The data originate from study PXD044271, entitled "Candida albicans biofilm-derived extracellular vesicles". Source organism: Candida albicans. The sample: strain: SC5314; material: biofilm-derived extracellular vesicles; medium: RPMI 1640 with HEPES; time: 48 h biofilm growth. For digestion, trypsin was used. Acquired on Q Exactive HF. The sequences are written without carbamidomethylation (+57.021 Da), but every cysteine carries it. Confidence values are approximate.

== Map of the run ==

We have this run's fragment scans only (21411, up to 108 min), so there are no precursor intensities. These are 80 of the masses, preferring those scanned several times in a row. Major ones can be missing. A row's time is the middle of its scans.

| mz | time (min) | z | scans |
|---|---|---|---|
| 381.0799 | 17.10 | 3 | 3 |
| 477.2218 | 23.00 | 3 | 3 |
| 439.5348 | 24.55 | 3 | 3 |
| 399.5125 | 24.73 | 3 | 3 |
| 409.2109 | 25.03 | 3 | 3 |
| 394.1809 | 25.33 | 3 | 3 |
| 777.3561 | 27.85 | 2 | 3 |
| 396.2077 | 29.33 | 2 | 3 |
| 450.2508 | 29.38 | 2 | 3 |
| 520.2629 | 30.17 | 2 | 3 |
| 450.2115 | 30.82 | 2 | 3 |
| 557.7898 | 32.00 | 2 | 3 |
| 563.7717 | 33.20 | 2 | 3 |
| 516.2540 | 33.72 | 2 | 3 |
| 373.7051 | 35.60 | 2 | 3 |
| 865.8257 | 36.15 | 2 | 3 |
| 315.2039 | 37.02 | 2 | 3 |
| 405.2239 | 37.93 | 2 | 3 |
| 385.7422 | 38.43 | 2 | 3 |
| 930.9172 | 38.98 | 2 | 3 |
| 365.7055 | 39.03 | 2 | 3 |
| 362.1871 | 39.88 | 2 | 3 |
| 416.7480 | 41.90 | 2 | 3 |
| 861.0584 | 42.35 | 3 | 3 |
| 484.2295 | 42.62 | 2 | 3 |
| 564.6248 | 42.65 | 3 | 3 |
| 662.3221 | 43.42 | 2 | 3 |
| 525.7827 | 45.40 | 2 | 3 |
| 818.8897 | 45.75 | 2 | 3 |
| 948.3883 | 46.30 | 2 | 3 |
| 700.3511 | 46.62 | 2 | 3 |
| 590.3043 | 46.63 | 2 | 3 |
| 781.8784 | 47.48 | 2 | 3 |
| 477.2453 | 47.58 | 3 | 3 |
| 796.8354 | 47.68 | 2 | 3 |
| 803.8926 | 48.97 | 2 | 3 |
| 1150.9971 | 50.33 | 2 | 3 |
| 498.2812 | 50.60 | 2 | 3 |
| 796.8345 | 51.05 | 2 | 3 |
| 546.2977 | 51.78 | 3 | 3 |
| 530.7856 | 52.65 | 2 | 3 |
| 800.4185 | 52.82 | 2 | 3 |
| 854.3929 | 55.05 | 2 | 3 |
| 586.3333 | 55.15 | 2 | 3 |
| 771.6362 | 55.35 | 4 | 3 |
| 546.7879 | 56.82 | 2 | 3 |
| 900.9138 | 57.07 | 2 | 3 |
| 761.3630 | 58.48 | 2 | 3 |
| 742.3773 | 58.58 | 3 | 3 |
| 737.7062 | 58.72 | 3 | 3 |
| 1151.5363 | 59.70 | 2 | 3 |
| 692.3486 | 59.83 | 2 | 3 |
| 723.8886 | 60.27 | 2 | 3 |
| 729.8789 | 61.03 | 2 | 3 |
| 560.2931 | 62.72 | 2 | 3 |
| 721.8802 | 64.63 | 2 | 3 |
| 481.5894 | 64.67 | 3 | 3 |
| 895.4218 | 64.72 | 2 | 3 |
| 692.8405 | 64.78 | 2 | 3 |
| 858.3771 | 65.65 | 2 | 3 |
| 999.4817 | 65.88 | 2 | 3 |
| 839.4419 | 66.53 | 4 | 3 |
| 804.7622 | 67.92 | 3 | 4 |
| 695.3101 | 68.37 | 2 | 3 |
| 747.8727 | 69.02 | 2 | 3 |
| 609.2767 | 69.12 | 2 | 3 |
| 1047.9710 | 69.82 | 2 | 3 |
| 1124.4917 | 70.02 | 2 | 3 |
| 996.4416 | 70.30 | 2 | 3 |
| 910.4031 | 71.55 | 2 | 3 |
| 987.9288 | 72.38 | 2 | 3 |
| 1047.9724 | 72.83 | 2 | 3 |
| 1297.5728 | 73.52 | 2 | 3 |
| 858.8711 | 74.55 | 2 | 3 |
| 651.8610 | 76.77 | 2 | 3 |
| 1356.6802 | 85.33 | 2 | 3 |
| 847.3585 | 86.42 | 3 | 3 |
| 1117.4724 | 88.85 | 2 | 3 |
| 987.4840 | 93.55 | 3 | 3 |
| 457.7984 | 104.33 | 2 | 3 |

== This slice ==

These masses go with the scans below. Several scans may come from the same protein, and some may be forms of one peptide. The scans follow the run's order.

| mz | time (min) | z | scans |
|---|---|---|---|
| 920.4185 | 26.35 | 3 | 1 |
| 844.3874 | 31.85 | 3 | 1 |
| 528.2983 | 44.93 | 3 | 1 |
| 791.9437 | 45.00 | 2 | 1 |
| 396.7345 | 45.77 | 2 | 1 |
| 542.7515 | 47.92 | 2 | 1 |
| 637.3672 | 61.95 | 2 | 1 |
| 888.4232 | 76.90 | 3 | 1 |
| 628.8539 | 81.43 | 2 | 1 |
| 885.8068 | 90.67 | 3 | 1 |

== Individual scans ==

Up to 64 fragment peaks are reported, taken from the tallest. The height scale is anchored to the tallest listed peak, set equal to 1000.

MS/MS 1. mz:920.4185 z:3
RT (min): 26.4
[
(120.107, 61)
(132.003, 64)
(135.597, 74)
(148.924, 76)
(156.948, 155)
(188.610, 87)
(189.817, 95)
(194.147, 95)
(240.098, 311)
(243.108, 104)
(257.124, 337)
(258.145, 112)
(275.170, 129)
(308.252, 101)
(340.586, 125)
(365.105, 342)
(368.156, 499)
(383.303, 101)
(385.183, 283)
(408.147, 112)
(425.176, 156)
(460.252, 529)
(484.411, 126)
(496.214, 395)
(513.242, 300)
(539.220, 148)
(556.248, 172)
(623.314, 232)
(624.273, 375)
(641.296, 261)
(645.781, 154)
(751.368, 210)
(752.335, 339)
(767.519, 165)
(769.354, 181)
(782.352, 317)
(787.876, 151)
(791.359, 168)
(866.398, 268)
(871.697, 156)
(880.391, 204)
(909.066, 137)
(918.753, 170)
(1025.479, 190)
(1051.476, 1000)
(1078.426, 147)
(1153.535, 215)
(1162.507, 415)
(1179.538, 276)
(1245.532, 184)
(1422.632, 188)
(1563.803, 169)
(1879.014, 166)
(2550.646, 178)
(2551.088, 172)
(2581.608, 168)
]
Rank 1: QQQQQQQQQNANQQGQDQYGQQK
Certainty: high
Not ruled out: none
Interpreted peaks:
* 240.098 = b2-NH3
* 243.108 = internal-QN
* 257.124 = b2
* 258.145 = y2-NH3
* 275.170 = y2
* 368.156 = b3-NH3
* 385.183 = b3
* 460.252 = y4
* 496.214 = b4-NH3
* 513.242 = b4
* 623.314 = y5
* 624.273 = b5-NH3
* 641.296 = b5
* 645.781 = y11-NH3 2+
* 751.368 = y6
* 752.335 = b6-NH3
* 769.354 = b6
* 866.398 = y7
* 880.391 = b7-NH3
* 1025.479 = b8
* 1051.476 = y9
* 1153.535 = b9
* 1162.507 = y10-NH3
* 1179.538 = y10

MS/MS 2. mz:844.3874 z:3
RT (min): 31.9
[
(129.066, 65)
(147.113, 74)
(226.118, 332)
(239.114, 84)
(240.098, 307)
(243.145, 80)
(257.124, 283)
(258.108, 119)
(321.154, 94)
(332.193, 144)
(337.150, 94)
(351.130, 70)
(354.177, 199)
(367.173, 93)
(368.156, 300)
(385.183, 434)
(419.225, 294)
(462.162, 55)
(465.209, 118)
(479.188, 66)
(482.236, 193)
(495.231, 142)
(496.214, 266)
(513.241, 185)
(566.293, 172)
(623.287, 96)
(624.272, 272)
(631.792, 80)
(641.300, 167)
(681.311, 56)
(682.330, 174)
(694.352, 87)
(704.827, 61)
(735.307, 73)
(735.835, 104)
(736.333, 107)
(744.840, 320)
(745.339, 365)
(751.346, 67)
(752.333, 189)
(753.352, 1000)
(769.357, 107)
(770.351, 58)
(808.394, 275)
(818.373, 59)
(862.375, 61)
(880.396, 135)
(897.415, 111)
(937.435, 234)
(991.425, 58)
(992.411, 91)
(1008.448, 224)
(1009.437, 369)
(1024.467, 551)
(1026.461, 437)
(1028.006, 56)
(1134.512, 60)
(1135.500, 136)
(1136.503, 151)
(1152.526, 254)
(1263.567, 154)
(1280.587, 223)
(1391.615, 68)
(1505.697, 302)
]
Rank 1: QQQQQQQEPQQQSENQFSGQK
Certainty: high
Not ruled out: none
Interpreted peaks:
* 147.113 = y1
* 226.118 = internal-PQ
* 239.114 = b2-H2O
* 240.098 = b2-NH3
* 257.124 = b2
* 258.108 = internal-QE
* 332.193 = y3
* 354.177 = internal-PQQ
* 367.173 = b3-H2O
* 368.156 = b3-NH3
* 385.183 = b3
* 419.225 = y4
* 482.236 = internal-PQQQ
* 495.231 = b4-H2O
* 496.214 = b4-NH3
* 513.241 = b4
* 566.293 = y5
* 623.287 = b5-H2O
* 624.272 = b5-NH3
* 631.792 = y11-H2O 2+
* 641.300 = b5
* 694.352 = y6
* 704.827 = y12 2+
* 744.840 = y13-NH3 2+
* 745.339 = y13-NH3 2+ isotope
* 751.346 = b6-H2O
* 752.333 = b6-NH3
* 753.352 = y13 2+
* 769.357 = b6
* 808.394 = y7
* 880.396 = b7-NH3
* 897.415 = b7
* 937.435 = y8
* 1008.448 = b8-H2O
* 1009.437 = b8-NH3
* 1024.467 = y9
* 1026.461 = b8
* 1134.512 = y10-H2O
* 1135.500 = y10-NH3
* 1136.503 = y10-NH3 isotope
* 1152.526 = y10
* 1263.567 = y11-NH3
* 1280.587 = y11
* 1391.615 = y12-NH3
* 1505.697 = y13

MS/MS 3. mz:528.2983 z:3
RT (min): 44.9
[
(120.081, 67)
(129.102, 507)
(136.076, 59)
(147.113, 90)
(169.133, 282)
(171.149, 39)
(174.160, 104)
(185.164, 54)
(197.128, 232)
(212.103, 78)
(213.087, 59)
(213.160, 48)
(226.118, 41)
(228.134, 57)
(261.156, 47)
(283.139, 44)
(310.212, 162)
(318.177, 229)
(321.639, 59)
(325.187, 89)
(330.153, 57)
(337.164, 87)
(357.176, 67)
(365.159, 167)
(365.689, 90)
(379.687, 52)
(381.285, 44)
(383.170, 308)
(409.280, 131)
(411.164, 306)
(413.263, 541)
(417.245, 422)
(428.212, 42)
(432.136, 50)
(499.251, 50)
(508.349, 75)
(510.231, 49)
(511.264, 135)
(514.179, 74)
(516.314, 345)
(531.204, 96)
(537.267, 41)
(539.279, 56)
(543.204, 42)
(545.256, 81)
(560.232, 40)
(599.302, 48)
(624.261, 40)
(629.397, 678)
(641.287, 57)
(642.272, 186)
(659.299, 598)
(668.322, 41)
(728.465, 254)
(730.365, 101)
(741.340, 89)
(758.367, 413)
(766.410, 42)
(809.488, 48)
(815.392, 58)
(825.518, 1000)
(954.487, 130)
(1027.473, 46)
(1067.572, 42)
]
Rank 1: VKDSDNVPVLVVGNK
Certainty: high
Not ruled out: none
Interpreted peaks:
* 129.102 = y1-H2O
* 147.113 = y1
* 169.133 = internal-VP-CO
* 185.164 = internal-VL-CO
* 197.128 = internal-VP
* 213.160 = internal-VL
* 261.156 = y2
* 310.212 = internal-PVL
* 318.177 = y3
* 321.639 = b6-NH3 2+
* 325.187 = b3-H2O
* 330.153 = b6 2+
* 379.687 = b7 2+
* 409.280 = internal-VPVL
* 413.263 = y8 2+
* 417.245 = y4
* 428.212 = b8 2+
* 432.136 = internal-DSDN
* 508.349 = internal-PVLVV
* 516.314 = y5
* 545.256 = b5
* 629.397 = y6
* 641.287 = b6-H2O
* 642.272 = b6-NH3
* 659.299 = b6
* 728.465 = y7
* 741.340 = b7-NH3
* 758.367 = b7
* 825.518 = y8
* 954.487 = b9
* 1067.572 = b10
Further peaks fit a co-eluting peptide: TKPNLPDFETYQK [z=3] - y4 539.279, y5 668.322, b7 766.410, y6 815.392, y8 1027.473

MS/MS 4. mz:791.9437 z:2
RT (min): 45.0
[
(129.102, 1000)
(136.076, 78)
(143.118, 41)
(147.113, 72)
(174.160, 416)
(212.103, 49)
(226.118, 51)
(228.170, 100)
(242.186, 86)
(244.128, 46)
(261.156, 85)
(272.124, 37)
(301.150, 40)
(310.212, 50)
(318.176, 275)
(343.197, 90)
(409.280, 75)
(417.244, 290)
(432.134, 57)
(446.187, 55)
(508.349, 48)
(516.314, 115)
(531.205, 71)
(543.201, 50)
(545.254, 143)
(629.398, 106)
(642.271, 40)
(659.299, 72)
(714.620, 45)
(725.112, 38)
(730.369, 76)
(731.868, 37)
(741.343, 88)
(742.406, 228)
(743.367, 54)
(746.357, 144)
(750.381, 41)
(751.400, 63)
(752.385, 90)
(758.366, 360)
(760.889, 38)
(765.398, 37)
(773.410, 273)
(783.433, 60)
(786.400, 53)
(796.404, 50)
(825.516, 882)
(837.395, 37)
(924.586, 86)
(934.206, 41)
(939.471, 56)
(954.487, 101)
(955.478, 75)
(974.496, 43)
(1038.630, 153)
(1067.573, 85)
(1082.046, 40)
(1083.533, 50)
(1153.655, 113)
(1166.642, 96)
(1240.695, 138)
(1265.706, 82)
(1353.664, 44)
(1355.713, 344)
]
The same neutral mass as scan 3, at another charge and at about the same time. The peaks in common include scan 3's b10, y1, y2, y3, y4, y5, y6 and y8.
Rank 1: VKDSDNVPVLVVGNK
Certainty: high
Not ruled out: none
Interpreted peaks:
* 129.102 = y1-H2O
* 147.113 = y1
* 228.170 = b2
* 244.128 = y2-NH3
* 261.156 = y2
* 301.150 = y3-NH3
* 310.212 = internal-PVL
* 318.176 = y3
* 343.197 = b3
* 409.280 = internal-VPVL
* 417.244 = y4
* 432.134 = internal-DSDN
* 446.187 = internal-KDSD
* 508.349 = internal-PVLVV
* 516.314 = y5
* 545.254 = b5
* 629.398 = y6
* 642.271 = b6-NH3
* 659.299 = b6
* 730.369 = a7
* 741.343 = b7-NH3
* 742.406 = y14 2+
* 758.366 = b7
* 783.433 = prec-NH3 2+
* 825.516 = y8
* 924.586 = y9
* 954.487 = b9
* 1038.630 = y10
* 1067.573 = b10
* 1153.655 = y11
* 1166.642 = b11
* 1240.695 = y12
* 1265.706 = b12
* 1355.713 = y13

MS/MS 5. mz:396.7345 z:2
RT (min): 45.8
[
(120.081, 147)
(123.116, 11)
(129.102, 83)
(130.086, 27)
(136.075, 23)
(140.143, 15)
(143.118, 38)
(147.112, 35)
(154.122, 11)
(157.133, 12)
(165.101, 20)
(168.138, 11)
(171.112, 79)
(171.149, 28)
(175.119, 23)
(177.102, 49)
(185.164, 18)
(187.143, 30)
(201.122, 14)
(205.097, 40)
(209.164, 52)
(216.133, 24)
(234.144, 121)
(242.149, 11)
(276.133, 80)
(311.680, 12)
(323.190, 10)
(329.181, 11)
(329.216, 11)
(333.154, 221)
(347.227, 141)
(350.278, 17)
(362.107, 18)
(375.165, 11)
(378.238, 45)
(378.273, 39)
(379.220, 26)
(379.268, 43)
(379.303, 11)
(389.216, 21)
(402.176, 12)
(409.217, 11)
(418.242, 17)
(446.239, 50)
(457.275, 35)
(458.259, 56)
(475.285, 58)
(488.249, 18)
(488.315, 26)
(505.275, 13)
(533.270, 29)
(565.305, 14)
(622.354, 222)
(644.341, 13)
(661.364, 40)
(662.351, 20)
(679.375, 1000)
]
Rank 1: IGFQLSK
Certainty: high
Not ruled out: none
Interpreted peaks:
* 120.081 = F immonium
* 129.102 = y1-H2O
* 130.086 = y1-NH3
* 143.118 = a2
* 147.112 = y1
* 171.112 = b2
* 177.102 = internal-GF-CO
* 201.122 = internal-LS
* 205.097 = internal-GF
* 216.133 = y2-H2O
* 234.144 = y2
* 242.149 = internal-QL
* 276.133 = internal-FQ
* 311.680 = y5 2+
* 329.181 = internal-QLS
* 329.216 = y3-H2O
* 333.154 = internal-GFQ
* 347.227 = y3
* 389.216 = internal-FQL
* 418.242 = a4
* 446.239 = b4
* 457.275 = y4-H2O
* 458.259 = y4-NH3
* 475.285 = y4
* 622.354 = y5
* 661.364 = y6-H2O
* 662.351 = y6-NH3
* 679.375 = y6

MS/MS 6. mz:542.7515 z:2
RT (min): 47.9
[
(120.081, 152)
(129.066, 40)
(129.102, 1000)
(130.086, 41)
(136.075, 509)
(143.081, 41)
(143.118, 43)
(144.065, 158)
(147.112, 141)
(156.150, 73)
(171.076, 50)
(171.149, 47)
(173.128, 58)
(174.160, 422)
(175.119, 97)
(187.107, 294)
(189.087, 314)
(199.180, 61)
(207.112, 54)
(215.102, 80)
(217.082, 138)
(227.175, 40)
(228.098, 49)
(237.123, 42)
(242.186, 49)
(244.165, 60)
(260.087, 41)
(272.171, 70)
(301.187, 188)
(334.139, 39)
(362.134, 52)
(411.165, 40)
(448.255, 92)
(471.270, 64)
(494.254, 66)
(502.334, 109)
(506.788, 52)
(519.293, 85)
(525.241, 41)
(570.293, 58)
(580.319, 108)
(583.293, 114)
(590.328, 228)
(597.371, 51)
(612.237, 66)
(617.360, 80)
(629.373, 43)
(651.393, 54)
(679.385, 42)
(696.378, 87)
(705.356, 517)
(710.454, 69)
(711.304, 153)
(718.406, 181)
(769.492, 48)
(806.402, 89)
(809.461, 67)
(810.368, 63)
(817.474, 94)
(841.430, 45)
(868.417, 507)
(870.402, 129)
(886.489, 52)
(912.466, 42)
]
Rank 1: DTYDAAFGPK
Certainty: high
Not ruled out: none
Interpreted peaks:
* 120.081 = F immonium
* 129.102 = y1-H2O
* 130.086 = y1-NH3
* 136.075 = Y immonium
* 147.112 = y1
* 189.087 = a2
* 217.082 = b2
* 244.165 = y2
* 301.187 = y3
* 362.134 = b3-H2O
* 448.255 = y4
* 519.293 = y5
* 590.328 = y6
* 705.356 = y7
* 868.417 = y8
Further peaks fit a co-eluting peptide: THGGSGDVVVTDITLR [z=3] - y1 175.119, y4 502.334, b7 612.237, y5 617.360, b8 711.304, y6 718.406, b9 810.368, y7 817.474

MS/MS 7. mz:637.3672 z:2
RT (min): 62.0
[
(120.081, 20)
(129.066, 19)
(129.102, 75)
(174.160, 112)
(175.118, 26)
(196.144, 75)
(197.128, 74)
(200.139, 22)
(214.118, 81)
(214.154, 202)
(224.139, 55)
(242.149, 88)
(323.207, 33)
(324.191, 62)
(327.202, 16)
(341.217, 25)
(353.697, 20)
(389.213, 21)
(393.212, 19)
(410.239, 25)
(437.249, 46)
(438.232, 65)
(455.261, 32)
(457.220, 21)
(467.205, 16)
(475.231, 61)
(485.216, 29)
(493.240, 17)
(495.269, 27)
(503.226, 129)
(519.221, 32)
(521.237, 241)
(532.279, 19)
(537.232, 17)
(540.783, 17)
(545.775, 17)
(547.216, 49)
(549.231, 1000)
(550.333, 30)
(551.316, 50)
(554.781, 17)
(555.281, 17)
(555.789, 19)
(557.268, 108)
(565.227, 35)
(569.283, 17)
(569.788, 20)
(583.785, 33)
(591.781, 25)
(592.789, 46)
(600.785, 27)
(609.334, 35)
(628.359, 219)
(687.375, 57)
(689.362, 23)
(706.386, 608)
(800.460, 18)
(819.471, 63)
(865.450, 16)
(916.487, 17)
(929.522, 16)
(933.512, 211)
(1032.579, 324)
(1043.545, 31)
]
Rank 1: QIVNIPSFTVR
Certainty: high
Not ruled out: none
Interpreted peaks:
* 120.081 = F immonium
* 175.118 = y1
* 214.118 = internal-VN
* 214.154 = a2
* 224.139 = b2-H2O
* 242.149 = b2
* 323.207 = b3-H2O
* 324.191 = b3-NH3
* 327.202 = internal-IVN
* 341.217 = b3
* 353.697 = y6 2+
* 410.239 = y7 2+
* 437.249 = b4-H2O
* 438.232 = b4-NH3
* 455.261 = b4
* 532.279 = internal-PSFTV
* 550.333 = b5-H2O
* 551.316 = b5-NH3
* 609.334 = y5
* 628.359 = prec-H2O 2+
* 689.362 = y6-NH3
* 706.386 = y6
* 819.471 = y7
* 916.487 = y8-NH3
* 933.512 = y8
* 1032.579 = y9

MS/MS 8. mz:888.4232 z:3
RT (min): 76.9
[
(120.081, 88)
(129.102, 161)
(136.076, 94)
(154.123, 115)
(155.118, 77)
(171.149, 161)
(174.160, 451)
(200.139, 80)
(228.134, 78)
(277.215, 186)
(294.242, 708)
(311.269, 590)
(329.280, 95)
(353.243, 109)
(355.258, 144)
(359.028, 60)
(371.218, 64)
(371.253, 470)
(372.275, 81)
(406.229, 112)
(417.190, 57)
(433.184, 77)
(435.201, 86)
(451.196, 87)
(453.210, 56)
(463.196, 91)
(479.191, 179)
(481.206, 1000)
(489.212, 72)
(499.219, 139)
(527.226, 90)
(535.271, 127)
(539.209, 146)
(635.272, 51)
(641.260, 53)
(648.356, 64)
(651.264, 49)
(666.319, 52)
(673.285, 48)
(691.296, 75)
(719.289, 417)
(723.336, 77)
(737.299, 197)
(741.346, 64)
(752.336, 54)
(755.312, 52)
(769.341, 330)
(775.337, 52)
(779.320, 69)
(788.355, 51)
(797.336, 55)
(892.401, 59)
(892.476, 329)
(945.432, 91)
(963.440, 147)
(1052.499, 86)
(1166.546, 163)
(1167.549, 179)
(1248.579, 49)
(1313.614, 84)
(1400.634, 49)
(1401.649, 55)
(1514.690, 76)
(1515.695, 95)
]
Rank 1: QVSYEDGLALANSFNCPFLETSAK with an M+2 precursor
Certainty: high
Not ruled out: none
Interpreted peaks:
* 120.081 = F immonium
* 129.102 = y1-H2O
* 136.076 = Y immonium
* 200.139 = a2
* 228.134 = b2
* 406.229 = y4
* 535.271 = y5
* 648.356 = y6
* 779.320 = b7
* 892.401 = b8
* 892.476 = y8
* 945.432 = b9-H2O
* 963.440 = b9
* 1052.499 = y9
* 1166.546 = y10
* 1167.549 = y10 isotope
* 1313.614 = y11
* 1514.690 = y13
* 1515.695 = y13 isotope

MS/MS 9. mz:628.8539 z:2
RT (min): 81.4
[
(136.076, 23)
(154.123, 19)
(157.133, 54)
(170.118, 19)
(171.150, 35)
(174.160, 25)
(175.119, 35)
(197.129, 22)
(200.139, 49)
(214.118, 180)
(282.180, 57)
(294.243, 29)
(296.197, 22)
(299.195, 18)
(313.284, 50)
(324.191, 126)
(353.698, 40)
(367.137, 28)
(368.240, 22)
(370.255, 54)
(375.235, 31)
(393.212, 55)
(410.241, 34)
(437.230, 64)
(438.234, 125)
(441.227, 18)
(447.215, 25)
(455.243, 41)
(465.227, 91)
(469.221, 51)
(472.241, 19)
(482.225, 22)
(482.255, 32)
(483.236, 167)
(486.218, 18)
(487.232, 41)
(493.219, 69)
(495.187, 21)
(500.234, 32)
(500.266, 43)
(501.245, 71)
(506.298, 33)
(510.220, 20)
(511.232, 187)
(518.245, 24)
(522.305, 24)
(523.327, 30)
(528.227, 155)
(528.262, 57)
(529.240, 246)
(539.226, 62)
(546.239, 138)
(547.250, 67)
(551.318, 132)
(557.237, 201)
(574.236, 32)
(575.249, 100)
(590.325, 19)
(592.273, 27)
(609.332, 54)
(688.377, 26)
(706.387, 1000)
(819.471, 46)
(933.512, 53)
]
Relative to scan 7, this peptide measures about 17.03 Da lighter. Shared peaks include that scan's y1, y5, y6, y6 2+, y7, y7 2+ and y8. Moved by the same mass: scan 7's b3 to 324.191, b4 to 438.234.
Rank 1: [Gln->pyro-Glu]-QIVNIPSFTVR
Certainty: high
Not ruled out: none
Interpreted peaks:
* 175.119 = y1
* 197.129 = a2
* 296.197 = a3
* 324.191 = b3
* 353.698 = y6 2+
* 375.235 = y3
* 410.241 = y7 2+
* 438.234 = b4
* 522.305 = y4
* 523.327 = a5
* 551.318 = b5
* 609.332 = y5
* 688.377 = y6-H2O
* 706.387 = y6
* 819.471 = y7
* 933.512 = y8

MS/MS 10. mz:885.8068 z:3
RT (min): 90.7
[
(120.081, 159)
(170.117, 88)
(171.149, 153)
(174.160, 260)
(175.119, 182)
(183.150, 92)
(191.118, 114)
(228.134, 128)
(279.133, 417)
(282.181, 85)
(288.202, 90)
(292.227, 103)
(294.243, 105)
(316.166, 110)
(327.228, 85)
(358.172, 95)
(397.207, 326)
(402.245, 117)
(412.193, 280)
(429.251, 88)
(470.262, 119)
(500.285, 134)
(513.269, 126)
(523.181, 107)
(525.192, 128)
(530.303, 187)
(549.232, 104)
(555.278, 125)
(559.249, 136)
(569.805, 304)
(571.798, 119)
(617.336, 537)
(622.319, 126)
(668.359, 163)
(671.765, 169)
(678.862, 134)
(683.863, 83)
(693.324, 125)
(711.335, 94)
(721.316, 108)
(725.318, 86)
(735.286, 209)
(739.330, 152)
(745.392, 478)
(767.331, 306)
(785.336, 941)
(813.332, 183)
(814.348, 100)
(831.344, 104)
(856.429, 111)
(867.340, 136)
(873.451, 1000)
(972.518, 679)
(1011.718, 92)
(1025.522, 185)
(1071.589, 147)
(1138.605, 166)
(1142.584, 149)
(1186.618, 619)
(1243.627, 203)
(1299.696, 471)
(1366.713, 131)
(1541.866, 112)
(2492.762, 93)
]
Rank 1: AFPLADSALTQQILDVVQQSQNLR
Certainty: high
Not ruled out: none
Interpreted peaks:
* 120.081 = F immonium
* 175.119 = y1
* 191.118 = a2
* 228.134 = internal-VQ
* 282.181 = internal-PLA
* 288.202 = y2
* 316.166 = b3
* 358.172 = internal-TQQ
* 397.207 = internal-PLAD
* 402.245 = y3
* 429.251 = b4
* 470.262 = internal-QILD
* 500.285 = b5
* 530.303 = y4
* 555.278 = internal-PLADSA
* 617.336 = y5
* 745.392 = y6
* 856.429 = y7-NH3
* 873.451 = y7
* 972.518 = y8
* 1071.589 = y9
* 1186.618 = y10
* 1243.627 = b12
* 1299.696 = y11

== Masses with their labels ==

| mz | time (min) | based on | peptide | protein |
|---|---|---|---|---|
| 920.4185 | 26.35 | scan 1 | QQQQQQQQQNANQQGQDQYGQQK | RAS1 |
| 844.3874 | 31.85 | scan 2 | QQQQQQQEPQQQSENQFSGQK | RAS1 |
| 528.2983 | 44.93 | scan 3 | VKDSDNVPVLVVGNK | RAS1 |
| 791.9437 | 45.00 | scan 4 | VKDSDNVPVLVVGNK | RAS1 |
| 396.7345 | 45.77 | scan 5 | IGFQLSK | RPS9B |
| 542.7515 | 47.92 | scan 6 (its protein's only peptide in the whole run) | DTYDAAFGPK | YHM1 (rests on one peptide) |
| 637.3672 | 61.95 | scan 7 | QIVNIPSFTVR | RPS9B |
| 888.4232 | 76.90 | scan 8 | QVSYEDGLALANSFNCPFLETSAK with an M+2 precursor | RAS1 |
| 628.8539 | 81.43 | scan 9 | [Gln->pyro-Glu]-QIVNIPSFTVR | RPS9B |
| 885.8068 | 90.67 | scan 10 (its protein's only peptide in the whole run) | AFPLADSALTQQILDVVQQSQNLR | SNU13 (rests on one peptide) |

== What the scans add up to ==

- Scans 1, 2, 3, 4 and 8: 4 peptides of Ras-like protein 1 (RAS1, Q59XU5). These scans cover residues 104-118, 126-149, 178-200 and 256-276 of its 290 residues.
- Scans 5, 7 and 9: 2 peptides of Small ribosomal subunit protein uS4 (RPS9B, A0A1D8PGY8). These scans cover residues 45-51 and 139-149 of its 189 residues.